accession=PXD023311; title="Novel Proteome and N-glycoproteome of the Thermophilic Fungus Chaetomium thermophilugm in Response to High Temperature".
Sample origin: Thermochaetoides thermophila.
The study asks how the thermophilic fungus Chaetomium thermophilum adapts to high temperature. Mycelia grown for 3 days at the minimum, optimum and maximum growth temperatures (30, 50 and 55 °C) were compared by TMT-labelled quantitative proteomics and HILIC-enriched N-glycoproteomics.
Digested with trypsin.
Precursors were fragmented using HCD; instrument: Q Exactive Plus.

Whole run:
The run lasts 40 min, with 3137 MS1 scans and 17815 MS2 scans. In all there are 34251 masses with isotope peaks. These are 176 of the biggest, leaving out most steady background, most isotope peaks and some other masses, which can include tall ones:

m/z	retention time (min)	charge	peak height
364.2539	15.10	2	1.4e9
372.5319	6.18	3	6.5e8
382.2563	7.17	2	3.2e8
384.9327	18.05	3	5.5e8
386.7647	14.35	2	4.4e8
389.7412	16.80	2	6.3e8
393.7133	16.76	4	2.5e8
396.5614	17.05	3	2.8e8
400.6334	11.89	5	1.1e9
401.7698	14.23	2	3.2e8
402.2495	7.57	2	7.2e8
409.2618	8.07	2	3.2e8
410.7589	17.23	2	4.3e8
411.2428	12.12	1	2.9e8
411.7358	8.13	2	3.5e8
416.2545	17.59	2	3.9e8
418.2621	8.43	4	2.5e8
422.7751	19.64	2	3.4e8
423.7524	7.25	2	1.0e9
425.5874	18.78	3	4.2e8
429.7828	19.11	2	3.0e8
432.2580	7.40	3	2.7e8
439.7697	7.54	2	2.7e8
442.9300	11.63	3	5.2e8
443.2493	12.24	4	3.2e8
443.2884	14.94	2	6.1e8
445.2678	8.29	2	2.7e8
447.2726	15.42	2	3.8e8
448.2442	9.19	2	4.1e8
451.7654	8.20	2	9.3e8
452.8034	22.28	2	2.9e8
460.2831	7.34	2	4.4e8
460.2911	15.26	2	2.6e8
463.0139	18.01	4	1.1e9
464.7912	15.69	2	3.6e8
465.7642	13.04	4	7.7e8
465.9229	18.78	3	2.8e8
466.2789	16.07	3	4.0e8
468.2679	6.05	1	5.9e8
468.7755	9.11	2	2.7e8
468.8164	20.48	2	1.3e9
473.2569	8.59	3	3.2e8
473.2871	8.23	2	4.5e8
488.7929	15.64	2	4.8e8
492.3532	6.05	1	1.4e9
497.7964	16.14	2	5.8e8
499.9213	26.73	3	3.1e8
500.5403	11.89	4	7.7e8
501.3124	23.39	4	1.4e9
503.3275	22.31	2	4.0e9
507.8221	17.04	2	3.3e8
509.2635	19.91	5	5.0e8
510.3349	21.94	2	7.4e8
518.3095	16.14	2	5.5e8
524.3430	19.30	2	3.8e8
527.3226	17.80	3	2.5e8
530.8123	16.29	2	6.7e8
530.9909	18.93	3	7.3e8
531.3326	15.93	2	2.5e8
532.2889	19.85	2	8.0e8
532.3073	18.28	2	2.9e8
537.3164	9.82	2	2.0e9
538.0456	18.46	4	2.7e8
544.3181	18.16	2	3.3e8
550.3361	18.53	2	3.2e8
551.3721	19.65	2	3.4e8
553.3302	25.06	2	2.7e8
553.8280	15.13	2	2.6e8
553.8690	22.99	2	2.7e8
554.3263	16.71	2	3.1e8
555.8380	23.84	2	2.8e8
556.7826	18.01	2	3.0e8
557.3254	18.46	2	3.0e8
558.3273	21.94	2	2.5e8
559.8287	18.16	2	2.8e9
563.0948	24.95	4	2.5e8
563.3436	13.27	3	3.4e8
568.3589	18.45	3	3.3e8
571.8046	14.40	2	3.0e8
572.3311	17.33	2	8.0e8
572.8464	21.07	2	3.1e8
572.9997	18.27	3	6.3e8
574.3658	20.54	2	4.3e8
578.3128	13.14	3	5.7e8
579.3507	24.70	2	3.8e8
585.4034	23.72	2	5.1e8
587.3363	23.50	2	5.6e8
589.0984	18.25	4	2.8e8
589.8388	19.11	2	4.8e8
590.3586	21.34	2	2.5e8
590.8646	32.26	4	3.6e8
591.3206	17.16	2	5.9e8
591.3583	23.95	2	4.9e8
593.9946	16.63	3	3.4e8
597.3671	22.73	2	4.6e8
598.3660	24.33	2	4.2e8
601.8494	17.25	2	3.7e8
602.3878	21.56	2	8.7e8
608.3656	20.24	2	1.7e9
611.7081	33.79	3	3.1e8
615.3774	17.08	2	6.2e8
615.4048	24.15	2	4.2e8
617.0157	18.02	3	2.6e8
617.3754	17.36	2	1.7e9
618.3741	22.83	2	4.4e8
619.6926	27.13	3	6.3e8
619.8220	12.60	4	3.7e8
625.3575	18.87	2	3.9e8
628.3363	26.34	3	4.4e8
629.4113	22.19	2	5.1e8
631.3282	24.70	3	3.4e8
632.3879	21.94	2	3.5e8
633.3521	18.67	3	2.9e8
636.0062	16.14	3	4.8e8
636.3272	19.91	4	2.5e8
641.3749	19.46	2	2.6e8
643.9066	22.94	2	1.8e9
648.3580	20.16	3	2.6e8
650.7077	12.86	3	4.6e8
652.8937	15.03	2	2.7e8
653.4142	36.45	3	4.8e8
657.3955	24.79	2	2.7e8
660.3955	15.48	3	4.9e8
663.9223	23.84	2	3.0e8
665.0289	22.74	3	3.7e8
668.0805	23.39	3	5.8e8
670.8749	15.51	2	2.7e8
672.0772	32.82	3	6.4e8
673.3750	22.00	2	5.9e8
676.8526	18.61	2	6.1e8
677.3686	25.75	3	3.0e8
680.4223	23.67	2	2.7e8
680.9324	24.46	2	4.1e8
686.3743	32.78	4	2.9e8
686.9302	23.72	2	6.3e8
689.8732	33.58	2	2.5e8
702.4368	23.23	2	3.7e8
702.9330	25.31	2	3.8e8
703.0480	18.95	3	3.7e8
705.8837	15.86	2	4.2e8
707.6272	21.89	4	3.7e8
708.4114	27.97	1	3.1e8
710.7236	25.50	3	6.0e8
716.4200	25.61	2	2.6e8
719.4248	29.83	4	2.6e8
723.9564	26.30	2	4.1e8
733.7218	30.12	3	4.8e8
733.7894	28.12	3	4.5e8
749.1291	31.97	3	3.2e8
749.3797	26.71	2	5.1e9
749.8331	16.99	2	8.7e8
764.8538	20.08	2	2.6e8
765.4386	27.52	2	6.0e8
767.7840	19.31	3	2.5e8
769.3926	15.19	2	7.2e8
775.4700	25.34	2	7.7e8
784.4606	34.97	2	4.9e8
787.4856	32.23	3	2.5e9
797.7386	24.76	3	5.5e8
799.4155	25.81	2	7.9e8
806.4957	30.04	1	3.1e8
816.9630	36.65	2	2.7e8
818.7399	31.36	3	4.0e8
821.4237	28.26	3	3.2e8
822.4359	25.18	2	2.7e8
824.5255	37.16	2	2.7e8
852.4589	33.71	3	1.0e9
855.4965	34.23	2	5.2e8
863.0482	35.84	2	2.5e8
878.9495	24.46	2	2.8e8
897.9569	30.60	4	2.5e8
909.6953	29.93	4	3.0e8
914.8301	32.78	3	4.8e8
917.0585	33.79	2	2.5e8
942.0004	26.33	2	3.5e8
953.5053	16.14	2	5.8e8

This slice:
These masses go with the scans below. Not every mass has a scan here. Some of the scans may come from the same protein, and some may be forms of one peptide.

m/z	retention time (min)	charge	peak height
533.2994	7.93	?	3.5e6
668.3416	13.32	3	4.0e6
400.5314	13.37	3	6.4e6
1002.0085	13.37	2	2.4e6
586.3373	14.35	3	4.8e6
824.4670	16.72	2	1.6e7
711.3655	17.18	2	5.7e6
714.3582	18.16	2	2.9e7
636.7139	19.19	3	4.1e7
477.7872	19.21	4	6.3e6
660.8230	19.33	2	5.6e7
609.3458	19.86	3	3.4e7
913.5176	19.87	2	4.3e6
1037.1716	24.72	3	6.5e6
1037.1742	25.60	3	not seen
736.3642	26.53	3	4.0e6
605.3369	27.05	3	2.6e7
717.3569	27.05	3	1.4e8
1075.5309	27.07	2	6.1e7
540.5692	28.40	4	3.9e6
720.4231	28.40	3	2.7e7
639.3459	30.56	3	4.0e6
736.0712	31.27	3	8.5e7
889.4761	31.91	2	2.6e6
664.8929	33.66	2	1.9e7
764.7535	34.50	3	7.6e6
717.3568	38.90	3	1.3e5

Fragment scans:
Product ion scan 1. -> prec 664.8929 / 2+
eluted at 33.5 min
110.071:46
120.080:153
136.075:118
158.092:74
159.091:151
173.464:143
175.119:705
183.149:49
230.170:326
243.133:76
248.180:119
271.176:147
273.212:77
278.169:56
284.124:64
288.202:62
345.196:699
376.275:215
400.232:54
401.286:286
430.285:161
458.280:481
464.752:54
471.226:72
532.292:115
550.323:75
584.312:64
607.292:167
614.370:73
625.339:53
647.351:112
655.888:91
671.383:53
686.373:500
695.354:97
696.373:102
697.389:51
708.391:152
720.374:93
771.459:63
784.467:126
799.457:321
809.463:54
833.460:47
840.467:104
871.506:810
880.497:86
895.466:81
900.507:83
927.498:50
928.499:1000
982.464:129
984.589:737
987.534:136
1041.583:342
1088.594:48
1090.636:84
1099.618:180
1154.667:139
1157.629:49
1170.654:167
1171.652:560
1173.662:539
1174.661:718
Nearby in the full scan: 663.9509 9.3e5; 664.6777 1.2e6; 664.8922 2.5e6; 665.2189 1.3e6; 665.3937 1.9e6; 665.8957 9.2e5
Interpreted peaks: 175.119: y1 +R; 288.202: y2 +L; 401.286: y3 +I; 871.506: y7; 984.589: y8 +L; 345.196: b1 +(+229.16)-D; 458.280: b2 +L; 686.373: b4 +PM; 799.457: b5 +L; 928.499: b6 +E; 1041.583: b7 +I; 1154.667: b8 +L; 158.092: y1-NH3; 271.176: y2-NH3; 430.285: a2; 771.459: a5; 900.507: a6; 655.888: parent-H2O²⁺; 243.133: internal LE; 471.226: internal PMLE; 584.312: internal PMLEI; 697.389: internal PMLEIL; 230.170: intact tag
Call: (+229.16)-DLPMLEILR
Probability: 99%
Probably mixed in: (+229.16)-TSNYATDIFTPLFDR/3 at m/z 664.01, with 532.292: b3; 647.351: y5; 695.354: b4; 895.466: y7; 982.464: b7

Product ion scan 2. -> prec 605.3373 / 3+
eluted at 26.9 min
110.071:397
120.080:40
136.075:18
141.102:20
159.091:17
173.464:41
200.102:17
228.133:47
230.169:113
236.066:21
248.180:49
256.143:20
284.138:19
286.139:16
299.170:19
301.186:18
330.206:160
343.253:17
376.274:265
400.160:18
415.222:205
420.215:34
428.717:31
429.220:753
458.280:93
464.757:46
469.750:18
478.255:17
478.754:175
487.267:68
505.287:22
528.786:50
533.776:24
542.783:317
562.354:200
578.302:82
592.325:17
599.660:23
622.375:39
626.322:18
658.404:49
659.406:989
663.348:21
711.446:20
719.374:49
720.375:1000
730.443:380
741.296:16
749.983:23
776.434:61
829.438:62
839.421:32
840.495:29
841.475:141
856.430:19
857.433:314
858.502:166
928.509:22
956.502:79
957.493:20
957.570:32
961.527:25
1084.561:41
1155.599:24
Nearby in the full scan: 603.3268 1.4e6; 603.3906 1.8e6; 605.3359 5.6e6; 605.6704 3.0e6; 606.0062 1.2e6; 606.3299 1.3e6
Interpreted peaks: 376.274: y1 +K(+229.16); 562.354: y2 +W; 659.406: y3 +P; 330.206: y3²⁺; 730.443: y4 +A; 858.502: y5 +Q; 957.570: y6 +V; 343.253: b1 +(+229.16)-L; 458.280: b2 +D; 720.375: b4 +FD; 857.433: b5 +H; 429.220: b5²⁺; 956.502: b6 +V; 478.754: b6²⁺; 1084.561: b7 +Q; 542.783: b7²⁺; 1155.599: b8 +A; 578.302: b8²⁺; 841.475: y5-NH3; 839.421: b5-H2O; 420.215: b5-H2O²⁺; 469.750: b6-H2O²⁺; 533.776: b7-H2O²⁺; 829.438: a5; 928.509: a6; 599.660: parent-NH3³⁺; 200.102: internal QA; 228.133: internal VQ; 256.143: internal PW-CO; 284.138: internal PW; 299.170: internal VQA; 400.160: internal FDH; 110.071: imm. H; 120.080: imm. F; 159.091: imm. W; 230.169: intact tag
Call: (+229.16)-LDFDHVQAPWK(+229.16)
Probability: 99%

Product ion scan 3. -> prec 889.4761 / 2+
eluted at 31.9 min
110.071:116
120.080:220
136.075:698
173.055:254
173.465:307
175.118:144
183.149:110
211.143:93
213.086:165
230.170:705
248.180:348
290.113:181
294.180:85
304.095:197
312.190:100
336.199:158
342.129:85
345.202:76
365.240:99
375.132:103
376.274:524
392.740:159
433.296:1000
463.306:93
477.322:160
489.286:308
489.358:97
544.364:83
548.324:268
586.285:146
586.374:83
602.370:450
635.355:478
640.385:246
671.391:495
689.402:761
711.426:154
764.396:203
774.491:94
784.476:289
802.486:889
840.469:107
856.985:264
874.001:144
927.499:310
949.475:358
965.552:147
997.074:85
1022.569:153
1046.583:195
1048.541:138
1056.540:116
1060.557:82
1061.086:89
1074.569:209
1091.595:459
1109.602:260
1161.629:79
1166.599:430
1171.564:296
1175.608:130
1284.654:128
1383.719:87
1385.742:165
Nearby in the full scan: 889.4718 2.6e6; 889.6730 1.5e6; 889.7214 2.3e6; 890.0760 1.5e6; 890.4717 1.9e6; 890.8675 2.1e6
Interpreted peaks: nothing assigned
Call: no reliable match

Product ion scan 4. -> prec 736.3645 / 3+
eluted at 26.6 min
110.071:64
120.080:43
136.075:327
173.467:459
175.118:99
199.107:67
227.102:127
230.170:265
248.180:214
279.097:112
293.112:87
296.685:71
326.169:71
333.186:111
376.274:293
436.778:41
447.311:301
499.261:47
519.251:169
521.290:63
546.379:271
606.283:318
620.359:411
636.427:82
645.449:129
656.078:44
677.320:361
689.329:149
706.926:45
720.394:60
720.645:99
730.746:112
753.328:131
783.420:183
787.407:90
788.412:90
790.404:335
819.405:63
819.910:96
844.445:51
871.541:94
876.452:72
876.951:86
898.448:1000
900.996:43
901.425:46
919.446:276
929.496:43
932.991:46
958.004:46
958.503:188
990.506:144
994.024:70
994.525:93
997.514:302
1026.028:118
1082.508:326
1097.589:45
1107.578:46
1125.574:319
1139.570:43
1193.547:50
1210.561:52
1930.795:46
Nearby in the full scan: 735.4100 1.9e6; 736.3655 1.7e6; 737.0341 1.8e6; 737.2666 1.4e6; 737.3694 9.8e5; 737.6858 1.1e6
Interpreted peaks: nothing assigned
Call: unknown

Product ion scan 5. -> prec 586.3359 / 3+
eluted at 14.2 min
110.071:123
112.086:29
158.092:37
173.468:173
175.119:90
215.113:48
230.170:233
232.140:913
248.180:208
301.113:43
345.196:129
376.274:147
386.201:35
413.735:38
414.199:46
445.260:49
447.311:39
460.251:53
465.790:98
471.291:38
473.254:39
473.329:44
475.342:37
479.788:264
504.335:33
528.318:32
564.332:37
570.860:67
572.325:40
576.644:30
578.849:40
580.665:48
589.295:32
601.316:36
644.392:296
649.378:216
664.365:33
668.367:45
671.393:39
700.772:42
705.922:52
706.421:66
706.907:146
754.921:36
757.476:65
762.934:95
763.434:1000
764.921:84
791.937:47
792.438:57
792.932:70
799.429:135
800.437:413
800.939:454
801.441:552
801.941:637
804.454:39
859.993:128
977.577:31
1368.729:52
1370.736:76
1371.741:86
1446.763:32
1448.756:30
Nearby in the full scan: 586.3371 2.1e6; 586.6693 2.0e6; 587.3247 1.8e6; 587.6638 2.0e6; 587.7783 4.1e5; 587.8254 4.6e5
Interpreted peaks: 175.119: y1 +R; 232.140: y2 +G; 460.251: y4 +LD; 589.295: y5 +E; 799.429: y7 +PI; 578.849: y8²⁺ +K(+229.16); 706.907: y10²⁺ +QQ; 345.196: b1 +(+229.16)-D; 473.254: b2 +Q; 601.316: b3 +Q; 479.788: b4²⁺ +K(+229.16); 528.318: b5²⁺ +P; 649.378: b7²⁺ +IE; 705.922: b8²⁺ +L; 763.434: b9²⁺ +D; 791.937: b10²⁺ +G; 158.092: y1-NH3; 215.113: y2-NH3; 754.921: b9-NH3²⁺; 445.260: a2; 580.665: parent-NH3³⁺; 112.086: imm. R-NH3; 230.170: intact tag; 706.421: b8²⁺+i; 792.438: b10²⁺+i
Call: (+229.16)-DQQK(+229.16)PIELDGR
Probability: 99%

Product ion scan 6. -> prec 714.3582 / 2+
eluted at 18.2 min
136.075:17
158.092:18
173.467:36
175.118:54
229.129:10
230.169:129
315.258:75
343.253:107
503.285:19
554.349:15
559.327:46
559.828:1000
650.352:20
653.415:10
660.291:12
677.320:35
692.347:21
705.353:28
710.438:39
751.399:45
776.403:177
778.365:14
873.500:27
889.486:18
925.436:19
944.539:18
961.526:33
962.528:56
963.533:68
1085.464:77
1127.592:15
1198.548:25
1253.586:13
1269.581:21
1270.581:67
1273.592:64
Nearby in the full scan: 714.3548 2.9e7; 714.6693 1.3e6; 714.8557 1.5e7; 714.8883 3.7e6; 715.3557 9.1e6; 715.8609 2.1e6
Interpreted peaks: 175.118: y1 +R; 677.320: y7; 778.365: y8 +T; 925.436: y9 +F; 1085.464: y10 +C(+57.02); 343.253: b1 +(+229.16)-I; 503.285: b2 +C(+57.02); 650.352: b3 +F; 751.399: b4 +T; 158.092: y1-NH3; 660.291: y7-NH3; 315.258: a1; 705.353: parent-H2O²⁺; 230.169: intact tag
Call: (+229.16)-IC(+57.02)FTPSSSSGR
Probability: 99%

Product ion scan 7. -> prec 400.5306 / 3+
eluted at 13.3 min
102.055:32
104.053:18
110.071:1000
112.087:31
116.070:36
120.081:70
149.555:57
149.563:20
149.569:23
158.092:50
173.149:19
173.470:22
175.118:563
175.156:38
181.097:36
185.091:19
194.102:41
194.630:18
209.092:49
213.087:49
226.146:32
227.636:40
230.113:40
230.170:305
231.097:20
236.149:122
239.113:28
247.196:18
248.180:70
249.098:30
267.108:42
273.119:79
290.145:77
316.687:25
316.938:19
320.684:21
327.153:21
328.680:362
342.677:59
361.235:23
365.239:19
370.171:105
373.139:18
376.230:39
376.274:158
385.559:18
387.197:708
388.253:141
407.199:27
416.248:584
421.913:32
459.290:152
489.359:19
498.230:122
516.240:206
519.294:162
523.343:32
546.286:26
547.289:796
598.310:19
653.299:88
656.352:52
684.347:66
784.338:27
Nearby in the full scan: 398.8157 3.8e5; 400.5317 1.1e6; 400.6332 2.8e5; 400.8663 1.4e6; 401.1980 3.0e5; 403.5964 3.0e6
Interpreted peaks: 175.118: y1 +R; 290.145: y2 +D; 387.197: y3 +P; 194.102: y3²⁺; 516.240: y4 +E; 653.299: y5 +H; 327.153: y5²⁺; 784.338: y6 +M; 416.248: b1 +(+229.16)-W; 547.289: b2 +M; 684.347: b3 +H; 342.677: b3²⁺; 407.199: b4²⁺ +E; 158.092: y1-NH3; 273.119: y2-NH3; 370.171: y3-NH3; 498.230: y4-H2O; 388.253: a1; 519.294: a2; 656.352: a3; 185.091: internal PD-CO; 213.087: internal PD; 239.113: internal HE-CO; 249.098: internal HE-H2O; 267.108: internal HE; 102.055: imm. E; 104.053: imm. M; 110.071: imm. H; 112.087: imm. R-NH3; 230.170: intact tag
Call: (+229.16)-WMHEPDR
Probability: 99%

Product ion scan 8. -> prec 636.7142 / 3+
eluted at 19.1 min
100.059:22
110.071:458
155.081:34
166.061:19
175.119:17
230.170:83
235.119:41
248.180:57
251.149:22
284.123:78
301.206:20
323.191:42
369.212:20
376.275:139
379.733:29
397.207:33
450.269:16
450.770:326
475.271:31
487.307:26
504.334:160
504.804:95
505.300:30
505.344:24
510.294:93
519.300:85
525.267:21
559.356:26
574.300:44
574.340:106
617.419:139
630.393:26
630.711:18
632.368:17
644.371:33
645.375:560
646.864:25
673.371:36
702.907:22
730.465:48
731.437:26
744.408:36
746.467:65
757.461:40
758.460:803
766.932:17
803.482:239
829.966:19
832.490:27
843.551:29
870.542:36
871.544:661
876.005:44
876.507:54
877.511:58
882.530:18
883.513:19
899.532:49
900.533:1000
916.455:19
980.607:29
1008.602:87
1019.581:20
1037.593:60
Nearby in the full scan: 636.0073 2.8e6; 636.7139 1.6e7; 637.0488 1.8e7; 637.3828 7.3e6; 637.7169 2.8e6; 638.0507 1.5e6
Interpreted peaks: 376.275: y1 +K(+229.16); 504.334: y2 +Q; 617.419: y3 +L; 803.482: y5 +GE; 900.533: y6 +P; 450.770: y6²⁺; 1037.593: y7 +H; 519.300: y7²⁺; 301.206: b1 +(+229.16)-A; 475.271: b3 +SS; 574.340: b4 +V; 645.375: b5 +A; 758.460: b6 +I; 871.544: b7 +I; 1008.602: b8 +H; 504.804: b8²⁺; 702.907: b12²⁺; 766.932: b13²⁺ +Q; 487.307: y2-NH3; 882.530: y6-H2O; 883.513: y6-NH3; 1019.581: y7-H2O; 510.294: y7-H2O²⁺; 730.465: a6; 843.551: a7; 980.607: a8; 630.711: parent-H2O³⁺; 155.081: internal PG; 235.119: internal HP; 251.149: internal IH; 284.123: internal PGE; 397.207: internal PGEL; 525.267: internal PGELQ; 110.071: imm. H; 230.170: intact tag
Call: (+229.16)-ASSVAIIHPGELQK(+229.16)
Probability: 99%

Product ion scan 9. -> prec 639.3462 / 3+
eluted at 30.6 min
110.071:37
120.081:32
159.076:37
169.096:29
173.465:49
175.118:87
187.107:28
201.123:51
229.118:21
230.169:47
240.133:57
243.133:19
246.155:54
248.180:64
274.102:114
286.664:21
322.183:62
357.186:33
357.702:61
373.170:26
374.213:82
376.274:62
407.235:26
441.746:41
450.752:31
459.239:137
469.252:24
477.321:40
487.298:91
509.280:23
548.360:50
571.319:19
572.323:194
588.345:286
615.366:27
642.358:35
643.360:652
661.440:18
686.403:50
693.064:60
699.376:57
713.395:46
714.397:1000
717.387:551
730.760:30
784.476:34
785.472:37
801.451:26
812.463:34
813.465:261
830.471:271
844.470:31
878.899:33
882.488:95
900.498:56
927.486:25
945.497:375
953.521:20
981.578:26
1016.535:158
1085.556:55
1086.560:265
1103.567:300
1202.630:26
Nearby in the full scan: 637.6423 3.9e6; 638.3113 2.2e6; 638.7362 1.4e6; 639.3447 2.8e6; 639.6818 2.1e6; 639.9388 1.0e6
Interpreted peaks: 175.118: y1 +R; 246.155: y2 +A; 374.213: y3 +Q; 487.298: y4 +L; 588.345: y5 +T; 717.387: y6 +E; 830.471: y7 +I; 945.497: y8 +D; 1016.535: y9 +A; 1103.567: y10 +S; 1202.630: y11 +V; 459.239: b2 +(+229.16)-ND; 572.323: b3 +L; 643.360: b4 +A; 714.397: b5 +A; 813.465: b6 +V; 900.498: b7 +S; 1086.560: b9 +AD; 357.186: y3-NH3; 571.319: y5-NH3; 699.376: y6-H2O; 812.463: y7-H2O; 927.486: y8-H2O; 1085.556: y10-H2O; 882.488: b7-H2O; 953.521: b8-H2O; 615.366: a4; 686.403: a5; 785.472: a6; 159.076: internal SA; 169.096: internal VS-H2O; 187.107: internal VS; 201.123: internal DL-CO; 229.118: internal DL; 243.133: internal IE; 274.102: internal SAD; 373.170: internal VSAD; 230.169: intact tag
Call: (+229.16)-NDLAAVSADIETLQAR
Probability: 99%

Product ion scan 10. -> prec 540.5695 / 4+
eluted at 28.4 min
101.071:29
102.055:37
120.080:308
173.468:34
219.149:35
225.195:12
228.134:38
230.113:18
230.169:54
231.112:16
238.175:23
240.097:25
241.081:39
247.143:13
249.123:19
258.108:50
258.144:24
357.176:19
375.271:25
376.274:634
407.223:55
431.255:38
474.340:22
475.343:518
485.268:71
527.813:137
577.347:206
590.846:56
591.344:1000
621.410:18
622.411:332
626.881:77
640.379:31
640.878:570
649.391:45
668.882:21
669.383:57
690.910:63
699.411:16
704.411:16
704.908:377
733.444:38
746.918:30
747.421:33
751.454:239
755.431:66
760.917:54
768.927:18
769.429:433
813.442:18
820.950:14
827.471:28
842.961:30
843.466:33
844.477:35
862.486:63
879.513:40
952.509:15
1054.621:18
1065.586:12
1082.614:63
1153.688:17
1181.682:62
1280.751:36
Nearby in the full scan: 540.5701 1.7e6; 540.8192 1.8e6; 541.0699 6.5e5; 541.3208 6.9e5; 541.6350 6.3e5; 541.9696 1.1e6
Interpreted peaks: 376.274: y1 +K(+229.16); 475.343: y2 +V; 238.175: y2²⁺; 622.411: y3 +F; 751.454: y4 +E; 879.513: y5 +Q; 813.442: b5; 407.223: b5²⁺; 485.268: b7²⁺ +VG; 1082.614: b8 +L; 1181.682: b9 +V; 591.344: b9²⁺; 1280.751: b10 +V; 640.878: b10²⁺; 704.908: b11²⁺ +Q; 769.429: b12²⁺ +E; 842.961: b13²⁺ +F; 733.444: y4-H2O; 862.486: y5-NH3; 431.255: y5-H2O²⁺; 952.509: b7-NH3; 1065.586: b8-NH3; 760.917: b12-NH3²⁺; 1054.621: a8; 1153.688: a9; 219.149: internal FV-CO; 228.134: internal VQ; 230.113: internal QE-CO; 240.097: internal QE-H2O; 247.143: internal FV; 258.108: internal QE; 357.176: internal VQE; 101.071: imm. Q; 102.055: imm. E; 120.080: imm. F; 230.169: intact tag; 843.466: b13²⁺+i
Call: (+229.16)-SQRPDVGLVVQEFVK(+229.16)
Probability: 99%

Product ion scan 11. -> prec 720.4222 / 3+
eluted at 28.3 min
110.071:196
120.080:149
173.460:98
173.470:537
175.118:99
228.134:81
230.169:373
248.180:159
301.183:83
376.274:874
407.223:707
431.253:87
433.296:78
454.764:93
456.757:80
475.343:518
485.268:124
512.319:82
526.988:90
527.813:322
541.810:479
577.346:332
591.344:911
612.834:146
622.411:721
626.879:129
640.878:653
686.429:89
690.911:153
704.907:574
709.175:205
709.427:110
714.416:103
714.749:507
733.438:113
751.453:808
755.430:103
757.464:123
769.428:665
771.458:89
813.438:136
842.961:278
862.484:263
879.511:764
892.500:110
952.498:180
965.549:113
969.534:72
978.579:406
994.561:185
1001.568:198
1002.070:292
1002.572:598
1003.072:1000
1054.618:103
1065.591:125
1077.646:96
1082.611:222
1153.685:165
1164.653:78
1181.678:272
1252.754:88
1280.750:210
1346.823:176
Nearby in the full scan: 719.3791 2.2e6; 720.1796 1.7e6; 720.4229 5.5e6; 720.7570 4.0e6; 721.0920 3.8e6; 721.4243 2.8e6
The same neutral mass as scan 10, in a different charge state and at about the same time. Shared peaks include that scan's b11²⁺, b12²⁺, b13²⁺, y1, y2, y3, y4 and y5.
Interpreted peaks: 376.274: y1 +K(+229.16); 475.343: y2 +V; 622.411: y3 +F; 751.453: y4 +E; 879.511: y5 +Q; 978.579: y6 +V; 1077.646: y7 +V; 1346.823: y10 +VGL; 301.183: b3²⁺ +(+229.16)-SQR; 813.438: b5 +PD; 407.223: b5²⁺; 456.757: b6²⁺ +V; 969.534: b7 +G; 485.268: b7²⁺; 1082.611: b8 +L; 541.810: b8²⁺; 1181.678: b9 +V; 591.344: b9²⁺; 1280.750: b10 +V; 640.878: b10²⁺; 704.907: b11²⁺ +Q; 769.428: b12²⁺ +E; 842.961: b13²⁺ +F; 892.500: b14²⁺ +V; 733.438: y4-H2O; 862.484: y5-NH3; 431.253: y5-H2O²⁺; 952.498: b7-NH3; 1065.591: b8-NH3; 1164.653: b9-NH3; 1054.618: a8; 1153.685: a9; 1252.754: a10; 714.416: parent-H2O³⁺; 714.749: parent-NH3³⁺; 228.134: internal VQ; 120.080: imm. F; 230.169: intact tag
Call: (+229.16)-SQRPDVGLVVQEFVK(+229.16)
Probability: 99%

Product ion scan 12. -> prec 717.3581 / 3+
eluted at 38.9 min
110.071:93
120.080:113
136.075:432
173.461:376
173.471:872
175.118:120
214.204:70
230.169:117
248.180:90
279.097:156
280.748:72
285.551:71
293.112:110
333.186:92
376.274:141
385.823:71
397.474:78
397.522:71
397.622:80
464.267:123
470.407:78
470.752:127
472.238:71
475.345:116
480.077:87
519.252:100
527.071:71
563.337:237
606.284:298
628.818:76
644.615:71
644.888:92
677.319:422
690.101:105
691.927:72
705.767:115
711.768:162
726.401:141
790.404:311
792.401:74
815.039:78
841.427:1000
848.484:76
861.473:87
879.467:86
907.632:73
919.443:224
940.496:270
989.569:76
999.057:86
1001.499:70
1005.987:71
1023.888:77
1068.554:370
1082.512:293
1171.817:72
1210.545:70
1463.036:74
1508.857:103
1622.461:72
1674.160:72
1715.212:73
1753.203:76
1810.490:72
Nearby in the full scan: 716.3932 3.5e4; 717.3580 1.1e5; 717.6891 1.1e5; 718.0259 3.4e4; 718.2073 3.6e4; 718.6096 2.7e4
Interpreted peaks: 175.118: y1 +R; 333.186: y3 +GT; 519.252: y5 +GE; 606.284: y6 +S; 677.319: y7 +A; 790.404: y8 +L; 919.443: y9 +E; 1082.512: y10 +Y; 464.267: b2 +(+229.16)-YA; 563.337: b3 +V; 726.401: b4 +Y; 841.427: b5 +D; 940.496: b6 +V; 1068.554: b7 +Q; 279.097: internal YD; 293.112: internal YE; 136.075: imm. Y; 230.169: intact tag
Call: (+229.16)-YAVYDVQYELASGEGTR
Probability: 99%

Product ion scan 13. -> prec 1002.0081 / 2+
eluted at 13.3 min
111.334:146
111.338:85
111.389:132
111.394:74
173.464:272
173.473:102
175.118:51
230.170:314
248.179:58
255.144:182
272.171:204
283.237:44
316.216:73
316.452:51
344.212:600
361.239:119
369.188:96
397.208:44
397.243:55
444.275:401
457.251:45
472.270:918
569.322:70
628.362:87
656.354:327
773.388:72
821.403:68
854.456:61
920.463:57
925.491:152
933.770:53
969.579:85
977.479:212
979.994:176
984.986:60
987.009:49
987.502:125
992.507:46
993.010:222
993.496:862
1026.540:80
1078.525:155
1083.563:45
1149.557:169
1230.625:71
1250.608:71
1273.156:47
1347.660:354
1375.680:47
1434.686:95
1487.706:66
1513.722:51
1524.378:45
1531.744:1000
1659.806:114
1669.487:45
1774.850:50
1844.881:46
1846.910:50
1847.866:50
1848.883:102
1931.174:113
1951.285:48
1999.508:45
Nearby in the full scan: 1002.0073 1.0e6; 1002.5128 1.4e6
Interpreted peaks: 175.118: y1 +R; 272.171: y2 +P; 457.251: y4 +AN; 773.388: y8; 920.463: y9 +F; 977.479: y10 +G; 1078.525: y11 +T; 1149.557: y12 +A; 1250.608: y13 +T; 1347.660: y14 +P; 1434.686: y15 +S; 1531.744: y16 +P; 1659.806: y17 +Q; 344.212: b1 +(+229.16)-N; 472.270: b2 +Q; 569.322: b3 +P; 656.354: b4 +S; 854.456: b6 +PT; 925.491: b7 +A; 1026.540: b8 +T; 1083.563: b9 +G; 1230.625: b10 +F; 255.144: y2-NH3; 369.188: y3-NH3; 1513.722: y16-H2O; 821.403: y17-H2O²⁺; 316.216: a1; 444.275: a2; 628.362: a4; 993.010: parent-H2O²⁺; 993.496: parent-NH3²⁺; 230.170: intact tag
Call: (+229.16)-NQPSPTATGFSGATANPR
Probability: 99%

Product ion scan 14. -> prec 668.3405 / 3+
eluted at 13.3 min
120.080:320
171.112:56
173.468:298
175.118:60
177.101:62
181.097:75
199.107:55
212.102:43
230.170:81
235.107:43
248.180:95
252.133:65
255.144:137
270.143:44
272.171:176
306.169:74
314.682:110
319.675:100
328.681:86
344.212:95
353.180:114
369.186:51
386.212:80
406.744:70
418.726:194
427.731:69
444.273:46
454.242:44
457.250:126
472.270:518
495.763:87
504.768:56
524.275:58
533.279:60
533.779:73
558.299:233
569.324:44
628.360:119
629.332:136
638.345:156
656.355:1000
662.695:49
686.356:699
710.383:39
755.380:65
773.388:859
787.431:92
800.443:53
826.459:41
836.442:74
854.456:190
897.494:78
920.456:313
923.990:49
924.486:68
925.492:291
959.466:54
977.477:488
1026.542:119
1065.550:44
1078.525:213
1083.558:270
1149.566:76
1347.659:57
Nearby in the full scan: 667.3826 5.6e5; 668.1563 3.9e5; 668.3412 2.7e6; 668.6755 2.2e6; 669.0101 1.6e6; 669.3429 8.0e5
Same neutral mass as scan 13, at another charge and at about the same time. The peaks in common include that scan's y2, y4, y8, y9, y10, y11, y12 and y14.
Interpreted peaks: 175.118: y1 +R; 272.171: y2 +P; 386.212: y3 +N; 457.250: y4 +A; 558.299: y5 +T; 629.332: y6 +A; 686.356: y7 +G; 773.388: y8 +S; 920.456: y9 +F; 977.477: y10 +G; 1078.525: y11 +T; 1149.566: y12 +A; 1347.659: y14 +PT; 344.212: b1 +(+229.16)-N; 472.270: b2 +Q; 569.324: b3 +P; 656.355: b4 +S; 854.456: b6 +PT; 925.492: b7 +A; 1026.542: b8 +T; 1083.558: b9 +G; 255.144: y2-NH3; 369.186: y3-NH3; 306.169: y6-H2O²⁺; 755.380: y8-H2O; 959.466: y10-H2O; 638.345: b4-H2O; 836.442: b6-H2O; 1065.550: b9-H2O; 444.273: a2; 628.360: a4; 826.459: a6; 897.494: a7; 171.112: internal PT-CO; 181.097: internal PT-H2O; 199.107: internal PT; 212.102: internal NP; 235.107: internal FS; 252.133: internal PTA-H2O; 270.143: internal PTA; 120.080: imm. F; 230.170: intact tag
Call: (+229.16)-NQPSPTATGFSGATANPR
Probability: 99%

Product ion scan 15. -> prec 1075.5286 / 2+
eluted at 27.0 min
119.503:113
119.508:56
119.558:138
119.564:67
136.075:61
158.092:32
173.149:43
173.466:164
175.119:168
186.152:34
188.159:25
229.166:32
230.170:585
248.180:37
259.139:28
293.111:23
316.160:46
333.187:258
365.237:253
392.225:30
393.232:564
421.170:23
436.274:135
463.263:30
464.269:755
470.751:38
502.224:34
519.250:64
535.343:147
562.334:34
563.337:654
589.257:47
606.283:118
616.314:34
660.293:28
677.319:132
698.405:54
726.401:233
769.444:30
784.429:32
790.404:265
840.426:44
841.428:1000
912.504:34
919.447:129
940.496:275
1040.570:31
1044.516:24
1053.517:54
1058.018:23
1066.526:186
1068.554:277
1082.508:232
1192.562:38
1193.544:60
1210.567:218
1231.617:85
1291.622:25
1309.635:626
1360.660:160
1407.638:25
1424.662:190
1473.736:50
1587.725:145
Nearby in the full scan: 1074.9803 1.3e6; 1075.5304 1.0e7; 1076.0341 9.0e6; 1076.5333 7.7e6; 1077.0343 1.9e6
Same neutral mass as scan 12, at another charge, but 12 min earlier. Shared peaks include scan 12's y1, y3, y5, y6, y7, y8, y9 and y10.
Interpreted peaks: 175.119: y1 +R; 333.187: y3 +GT; 519.250: y5 +GE; 606.283: y6 +S; 677.319: y7 +A; 790.404: y8 +L; 919.447: y9 +E; 1082.508: y10 +Y; 1210.567: y11 +Q; 1309.635: y12 +V; 1424.662: y13 +D; 1587.725: y14 +Y; 393.232: b1 +(+229.16)-Y; 464.269: b2 +A; 563.337: b3 +V; 726.401: b4 +Y; 841.428: b5 +D; 940.496: b6 +V; 1068.554: b7 +Q; 1231.617: b8 +Y; 1360.660: b9 +E; 1473.736: b10 +L; 158.092: y1-NH3; 259.139: y2-NH3; 316.160: y3-NH3; 502.224: y5-NH3; 589.257: y6-NH3; 660.293: y7-NH3; 1192.562: y11-H2O; 1193.544: y11-NH3; 1291.622: y12-H2O; 1407.638: y13-NH3; 365.237: a1; 436.274: a2; 535.343: a3; 698.405: a4; 912.504: a6; 1066.526: parent-H2O²⁺; 293.111: internal YE; 421.170: internal QYE; 136.075: imm. Y; 230.170: intact tag
Call: (+229.16)-YAVYDVQYELASGEGTR
Probability: 99%

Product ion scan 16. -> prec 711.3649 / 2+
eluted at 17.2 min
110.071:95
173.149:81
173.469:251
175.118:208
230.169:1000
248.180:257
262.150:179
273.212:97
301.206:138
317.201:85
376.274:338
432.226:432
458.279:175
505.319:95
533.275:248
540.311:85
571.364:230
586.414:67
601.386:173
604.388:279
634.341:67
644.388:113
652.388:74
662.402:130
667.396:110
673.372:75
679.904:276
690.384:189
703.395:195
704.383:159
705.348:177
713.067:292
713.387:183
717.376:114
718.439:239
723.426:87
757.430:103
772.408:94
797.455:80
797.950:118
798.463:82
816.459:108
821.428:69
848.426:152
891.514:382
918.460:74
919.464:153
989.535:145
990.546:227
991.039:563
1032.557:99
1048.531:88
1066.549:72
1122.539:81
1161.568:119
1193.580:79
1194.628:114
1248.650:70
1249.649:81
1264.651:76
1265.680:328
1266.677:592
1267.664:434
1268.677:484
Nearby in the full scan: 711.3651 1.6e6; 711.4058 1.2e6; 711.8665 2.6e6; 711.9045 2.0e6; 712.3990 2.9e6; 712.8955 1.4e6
Interpreted peaks: 175.118: y1 +R; 262.150: y2 +S; 705.348: y6; 301.206: b1 +(+229.16)-A; 717.376: b5; 918.460: b7 +SN; 273.212: a1; 230.169: intact tag
Call: (+229.16)-AMLGDSNLESR
Probability: 90%

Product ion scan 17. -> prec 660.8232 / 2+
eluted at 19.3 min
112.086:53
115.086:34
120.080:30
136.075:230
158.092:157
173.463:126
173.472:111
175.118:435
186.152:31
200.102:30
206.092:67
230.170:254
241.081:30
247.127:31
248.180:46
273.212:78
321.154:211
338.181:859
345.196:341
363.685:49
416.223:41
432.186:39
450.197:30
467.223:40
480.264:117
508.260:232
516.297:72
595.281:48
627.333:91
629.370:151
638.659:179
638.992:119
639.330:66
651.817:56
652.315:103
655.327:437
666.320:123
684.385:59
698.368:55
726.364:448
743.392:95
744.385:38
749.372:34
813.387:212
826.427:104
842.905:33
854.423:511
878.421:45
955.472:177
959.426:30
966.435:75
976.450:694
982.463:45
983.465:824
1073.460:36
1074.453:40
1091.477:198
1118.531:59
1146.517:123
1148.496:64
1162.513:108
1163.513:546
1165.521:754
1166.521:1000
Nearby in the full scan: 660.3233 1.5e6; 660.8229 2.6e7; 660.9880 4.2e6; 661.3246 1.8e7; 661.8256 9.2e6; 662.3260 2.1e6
Interpreted peaks: 175.118: y1 +R; 338.181: y2 +Y; 467.223: y3 +E; 595.281: y4 +Q; 666.320: y5 +A; 813.387: y6 +F; 976.450: y7 +Y; 345.196: b1 +(+229.16)-D; 508.260: b2 +Y; 655.327: b3 +F; 726.364: b4 +A; 854.423: b5 +Q; 983.465: b6 +E; 158.092: y1-NH3; 321.154: y2-NH3; 450.197: y3-NH3; 959.426: y7-NH3; 966.435: b6-NH3; 480.264: a2; 627.333: a3; 698.368: a4; 826.427: a5; 955.472: a6; 651.817: parent-H2O²⁺; 652.315: parent-NH3²⁺; 200.102: internal AQ; 112.086: imm. R-NH3; 120.080: imm. F; 136.075: imm. Y; 230.170: intact tag
Call: (+229.16)-DYFAQEYR
Probability: 99%

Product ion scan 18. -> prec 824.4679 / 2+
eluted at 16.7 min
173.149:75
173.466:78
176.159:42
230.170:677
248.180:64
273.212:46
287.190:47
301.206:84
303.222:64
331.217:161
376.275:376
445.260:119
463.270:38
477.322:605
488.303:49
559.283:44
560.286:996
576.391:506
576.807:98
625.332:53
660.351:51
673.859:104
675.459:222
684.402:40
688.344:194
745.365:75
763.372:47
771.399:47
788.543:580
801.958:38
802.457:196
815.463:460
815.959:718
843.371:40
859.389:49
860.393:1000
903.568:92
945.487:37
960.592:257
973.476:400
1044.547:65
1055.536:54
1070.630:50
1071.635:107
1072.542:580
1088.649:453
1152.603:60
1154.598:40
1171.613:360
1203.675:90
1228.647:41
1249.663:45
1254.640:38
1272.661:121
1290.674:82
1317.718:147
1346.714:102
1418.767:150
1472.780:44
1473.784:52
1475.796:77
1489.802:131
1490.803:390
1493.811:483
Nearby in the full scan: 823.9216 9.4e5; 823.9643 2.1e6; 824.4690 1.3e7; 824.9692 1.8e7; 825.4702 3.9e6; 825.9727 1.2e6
Interpreted peaks: 376.275: y1 +K(+229.16); 477.322: y2 +T; 576.391: y3 +V; 675.459: y4 +V; 788.543: y5 +L; 903.568: y6 +D; 960.592: y7 +G; 1088.649: y8 +Q; 1203.675: y9 +D; 1317.718: y10 +N; 331.217: b1 +(+229.16)-T; 445.260: b2 +N; 560.286: b3 +D; 688.344: b4 +Q; 745.365: b5 +G; 860.393: b6 +D; 973.476: b7 +L; 1072.542: b8 +V; 1171.613: b9 +V; 1272.661: b10 +T; 1070.630: y8-H2O; 843.371: b6-NH3; 1254.640: b10-H2O; 303.222: a1; 660.351: a4; 945.487: a7; 1044.547: a8; 815.463: parent-H2O²⁺; 815.959: parent-NH3²⁺; 230.170: intact tag
Call: (+229.16)-TNDQGDLVVTK(+229.16)
Probability: 99%

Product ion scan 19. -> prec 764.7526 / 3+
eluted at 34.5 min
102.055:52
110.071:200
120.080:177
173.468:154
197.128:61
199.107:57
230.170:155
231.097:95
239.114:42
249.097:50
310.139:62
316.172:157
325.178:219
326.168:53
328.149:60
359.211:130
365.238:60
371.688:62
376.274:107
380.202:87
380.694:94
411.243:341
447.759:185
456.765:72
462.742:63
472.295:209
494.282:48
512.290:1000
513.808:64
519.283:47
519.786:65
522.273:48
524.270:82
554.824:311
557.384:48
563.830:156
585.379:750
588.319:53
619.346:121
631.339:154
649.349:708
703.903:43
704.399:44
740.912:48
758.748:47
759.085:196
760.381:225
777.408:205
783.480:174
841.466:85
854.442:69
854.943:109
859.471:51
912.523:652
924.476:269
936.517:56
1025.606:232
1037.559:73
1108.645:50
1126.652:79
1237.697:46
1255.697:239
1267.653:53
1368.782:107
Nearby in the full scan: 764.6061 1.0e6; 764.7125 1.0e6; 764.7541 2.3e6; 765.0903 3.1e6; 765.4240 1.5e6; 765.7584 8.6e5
Interpreted peaks: nothing assigned
Call: unknown

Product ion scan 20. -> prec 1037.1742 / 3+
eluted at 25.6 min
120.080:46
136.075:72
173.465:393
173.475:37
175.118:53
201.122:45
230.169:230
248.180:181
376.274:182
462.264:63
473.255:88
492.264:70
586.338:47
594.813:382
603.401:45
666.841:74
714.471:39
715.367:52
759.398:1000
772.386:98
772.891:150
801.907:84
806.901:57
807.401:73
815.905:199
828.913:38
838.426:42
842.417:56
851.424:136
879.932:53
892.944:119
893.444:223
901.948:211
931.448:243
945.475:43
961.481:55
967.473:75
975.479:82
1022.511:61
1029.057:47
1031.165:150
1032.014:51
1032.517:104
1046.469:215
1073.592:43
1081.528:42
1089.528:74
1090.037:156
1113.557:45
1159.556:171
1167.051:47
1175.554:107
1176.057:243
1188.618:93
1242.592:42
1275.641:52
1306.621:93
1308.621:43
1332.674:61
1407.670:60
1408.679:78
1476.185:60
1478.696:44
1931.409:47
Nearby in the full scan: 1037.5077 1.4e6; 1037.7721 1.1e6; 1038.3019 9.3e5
Interpreted peaks: 175.118: y1 +R; 462.264: y4 +SLS; 759.398: y7 +PAE; 931.448: y9 +GD; 1046.469: y10 +N(+0.98); 1159.556: y11 +L; 1306.621: y12 +F; 1407.670: y13 +T; 1478.696: y14 +A; 492.264: b2 +(+229.16)-FD; 1073.592: b7; 1188.618: b8 +D; 594.813: b8²⁺; 1275.641: b9 +S; 1332.674: b10 +G; 666.841: b10²⁺; 715.367: b11²⁺ +P; 772.386: b12²⁺ +N; 815.905: b13²⁺ +S; 851.424: b14²⁺ +A; 901.948: b15²⁺ +T; 975.479: b16²⁺ +F; 1032.014: b17²⁺ +L; 1089.528: b18²⁺ +N(+0.98); 1175.554: b20²⁺ +GD; 806.901: b13-H2O²⁺; 807.401: b13-NH3²⁺; 842.417: b14-H2O²⁺; 892.944: b15-H2O²⁺; 893.444: b15-NH3²⁺; 1167.051: b20-NH3²⁺; 1031.165: parent-NH3³⁺; 201.122: internal SL; 120.080: imm. F; 230.169: intact tag; 772.891: b12²⁺+i; 1032.517: b17²⁺+i; 1090.037: b18²⁺+i; 1176.057: b20²⁺+i; 1408.679: y13+i
Call: (+229.16)-FDRPQSLDSGPNSATFLN(+0.98)GDPAESLSR isolated at M+1
Probability: 90%

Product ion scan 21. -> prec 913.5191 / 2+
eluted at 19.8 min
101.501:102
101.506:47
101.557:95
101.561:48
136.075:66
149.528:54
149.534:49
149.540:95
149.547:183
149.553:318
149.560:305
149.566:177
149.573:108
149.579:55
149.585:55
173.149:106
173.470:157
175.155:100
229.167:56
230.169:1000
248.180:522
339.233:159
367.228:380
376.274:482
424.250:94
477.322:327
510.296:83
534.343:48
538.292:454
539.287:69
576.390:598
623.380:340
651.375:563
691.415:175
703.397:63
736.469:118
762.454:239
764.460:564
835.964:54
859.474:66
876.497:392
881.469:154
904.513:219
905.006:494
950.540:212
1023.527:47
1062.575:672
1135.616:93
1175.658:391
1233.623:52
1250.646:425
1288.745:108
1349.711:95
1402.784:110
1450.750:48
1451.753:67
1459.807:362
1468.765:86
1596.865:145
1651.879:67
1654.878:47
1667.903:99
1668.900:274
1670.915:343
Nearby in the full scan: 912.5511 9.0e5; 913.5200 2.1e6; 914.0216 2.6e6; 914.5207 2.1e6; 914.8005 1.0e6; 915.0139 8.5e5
Interpreted peaks: 376.274: y1 +K(+229.16); 477.322: y2 +T; 576.390: y3 +V; 691.415: y4 +D; 762.454: y5 +A; 876.497: y6 +N; 1062.575: y7 +W; 1175.658: y8 +I; 1288.745: y9 +I; 1402.784: y10 +N; 1459.807: y11 +G; 367.228: b1 +(+229.16)-H; 424.250: b2 +G; 538.292: b3 +N; 651.375: b4 +I; 764.460: b5 +I; 950.540: b6 +W; 1135.616: b8 +NA; 1250.646: b9 +D; 1349.711: b10 +V; 1450.750: b11 +T; 859.474: y6-NH3; 1233.623: b9-NH3; 339.233: a1; 510.296: a3; 623.380: a4; 736.469: a5; 904.513: parent-H2O²⁺; 905.006: parent-NH3²⁺; 230.169: intact tag; 1451.753: b11+i
Call: (+229.16)-HGNIIWNADVTK(+229.16)
Probability: 99%

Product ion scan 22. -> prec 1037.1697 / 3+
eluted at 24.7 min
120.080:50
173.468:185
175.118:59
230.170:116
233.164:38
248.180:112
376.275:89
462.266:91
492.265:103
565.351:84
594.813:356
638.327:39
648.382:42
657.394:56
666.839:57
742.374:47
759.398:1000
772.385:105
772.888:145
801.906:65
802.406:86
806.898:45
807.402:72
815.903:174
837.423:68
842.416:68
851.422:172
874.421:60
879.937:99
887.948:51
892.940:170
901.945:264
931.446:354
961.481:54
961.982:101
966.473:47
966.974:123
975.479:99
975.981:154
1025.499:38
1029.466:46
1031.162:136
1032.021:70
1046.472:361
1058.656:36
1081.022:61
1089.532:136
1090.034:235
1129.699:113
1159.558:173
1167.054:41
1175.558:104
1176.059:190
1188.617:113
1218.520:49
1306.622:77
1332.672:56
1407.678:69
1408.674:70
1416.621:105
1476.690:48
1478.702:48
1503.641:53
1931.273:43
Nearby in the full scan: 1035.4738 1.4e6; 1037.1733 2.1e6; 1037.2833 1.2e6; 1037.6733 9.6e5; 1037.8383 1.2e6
Interpreted peaks: 175.118: y1 +R; 462.266: y4 +SLS; 759.398: y7 +PAE; 874.421: y8 +D; 931.446: y9 +G; 1046.472: y10 +N(+0.98); 1159.558: y11 +L; 1306.622: y12 +F; 1407.678: y13 +T; 1478.702: y14 +A; 492.265: b2 +(+229.16)-FD; 1188.617: b8; 594.813: b8²⁺; 638.327: b9²⁺ +S; 1332.672: b10 +G; 666.839: b10²⁺; 772.385: b12²⁺ +PN; 815.903: b13²⁺ +S; 851.422: b14²⁺ +A; 901.945: b15²⁺ +T; 975.479: b16²⁺ +F; 1032.021: b17²⁺ +L; 1089.532: b18²⁺ +N(+0.98); 1175.558: b20²⁺ +GD; 742.374: y7-NH3; 806.898: b13-H2O²⁺; 842.416: b14-H2O²⁺; 892.940: b15-H2O²⁺; 966.473: b16-H2O²⁺; 966.974: b16-NH3²⁺; 1081.022: b18-NH3²⁺; 1167.054: b20-NH3²⁺; 1031.162: parent-NH3³⁺; 120.080: imm. F; 230.170: intact tag; 772.888: b12²⁺+i; 807.402: b13-H2O²⁺+i; 975.981: b16²⁺+i; 1090.034: b18²⁺+i; 1176.059: b20²⁺+i; 1408.674: y13+i
Call: (+229.16)-FDRPQSLDSGPNSATFLN(+0.98)GDPAESLSR isolated at M+1
Probability: 90%

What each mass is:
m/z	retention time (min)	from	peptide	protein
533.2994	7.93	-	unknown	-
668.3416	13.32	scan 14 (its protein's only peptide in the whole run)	(+229.16)-NQPSPTATGFSGATANPR	FCP1 homology domain-containing protein (G0SCE0) (rests on one peptide)
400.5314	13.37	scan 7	(+229.16)-WMHEPDR	Squalene monooxygenase (G0S5A1)
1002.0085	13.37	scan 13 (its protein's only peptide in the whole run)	(+229.16)-NQPSPTATGFSGATANPR	FCP1 homology domain-containing protein (G0SCE0) (rests on one peptide)
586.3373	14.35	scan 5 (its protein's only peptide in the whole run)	(+229.16)-DQQK(+229.16)PIELDGR	RNA 3'-terminal phosphate cyclase domain-containing protein (G0S1U2) (rests on one peptide)
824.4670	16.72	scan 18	(+229.16)-TNDQGDLVVTK(+229.16)	Imidazole glycerol phosphate synthase hisHF (G0S9Y8)
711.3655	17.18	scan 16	(+229.16)-AMLGDSNLESR	Nicotinate-nucleotide pyrophosphorylase [carboxylating] (G0S1U1)
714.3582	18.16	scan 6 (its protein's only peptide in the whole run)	(+229.16)-IC(+57.02)FTPSSSSGR	GOLD domain-containing protein (G0S9A5) (rests on one peptide)
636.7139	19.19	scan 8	(+229.16)-ASSVAIIHPGELQK(+229.16)	Nicotinate-nucleotide pyrophosphorylase [carboxylating] (G0S1U1)
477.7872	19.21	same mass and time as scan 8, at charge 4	(+229.16)-ASSVAIIHPGELQK(+229.16)	Nicotinate-nucleotide pyrophosphorylase [carboxylating] (G0S1U1)
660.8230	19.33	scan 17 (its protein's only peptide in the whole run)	(+229.16)-DYFAQEYR	3-hydroxyisobutyryl-CoA hydrolase (G0SFA5) (rests on one peptide)
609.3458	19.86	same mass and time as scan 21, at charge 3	(+229.16)-HGNIIWNADVTK(+229.16)	Squalene monooxygenase (G0S5A1)
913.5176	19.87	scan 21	(+229.16)-HGNIIWNADVTK(+229.16)	Squalene monooxygenase (G0S5A1)
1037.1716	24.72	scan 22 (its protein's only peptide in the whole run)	(+229.16)-FDRPQSLDSGPNSATFLN(+0.98)GDPAESLSR isolated at M+1	BHLH domain-containing protein (G0S073) (rests on one peptide)
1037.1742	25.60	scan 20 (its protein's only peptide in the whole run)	(+229.16)-FDRPQSLDSGPNSATFLN(+0.98)GDPAESLSR isolated at M+1	BHLH domain-containing protein (G0S073) (rests on one peptide)
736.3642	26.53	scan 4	unknown	-
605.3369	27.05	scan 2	(+229.16)-LDFDHVQAPWK(+229.16)	Putative FAD binding protein (G0RZR1)
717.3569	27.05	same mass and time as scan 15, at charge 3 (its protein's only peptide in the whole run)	(+229.16)-YAVYDVQYELASGEGTR	Cofilin (G0RYB2) (rests on one peptide)
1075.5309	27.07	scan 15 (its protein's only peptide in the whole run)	(+229.16)-YAVYDVQYELASGEGTR	Cofilin (G0RYB2) (rests on one peptide)
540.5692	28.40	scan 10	(+229.16)-SQRPDVGLVVQEFVK(+229.16)	Putative FAD binding protein (G0RZR1)
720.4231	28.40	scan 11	(+229.16)-SQRPDVGLVVQEFVK(+229.16)	Putative FAD binding protein (G0RZR1)
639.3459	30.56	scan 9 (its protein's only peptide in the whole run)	(+229.16)-NDLAAVSADIETLQAR	Uncharacterized protein (G0S8G6) (rests on one peptide)
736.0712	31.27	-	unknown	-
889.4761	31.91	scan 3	unknown	-
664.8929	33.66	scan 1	(+229.16)-DLPMLEILR	Imidazole glycerol phosphate synthase hisHF (G0S9Y8)
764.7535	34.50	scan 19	unknown	-
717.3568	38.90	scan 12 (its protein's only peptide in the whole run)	(+229.16)-YAVYDVQYELASGEGTR	Cofilin (G0RYB2) (rests on one peptide)

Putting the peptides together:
- Scans 1 and 18: 2 peptides of Imidazole glycerol phosphate synthase hisHF (CTHT_0040360, G0S9Y8, Chaetomium thermophilum). These scans cover residues 246-256 and 307-315 of its 552 residues.
- Scans 2, 10 and 11: 2 peptides of Putative FAD binding protein (CTHT_0003860, G0RZR1, Chaetomium thermophilum). These scans cover residues 375-385 and 574-588 of its 640 residues.
- Scans 7 and 21: 2 peptides of Squalene monooxygenase (CTHT_0032780, G0S5A1, Chaetomium thermophilum). These scans cover residues 55-61 and 114-125 of its 499 residues.
- Scans 8 and 16: 2 peptides of Nicotinate-nucleotide pyrophosphorylase [carboxylating] (CTHT_0014810, G0S1U1, Chaetomium thermophilum). These scans cover residues 306-319 and 488-498 of its 1194 residues.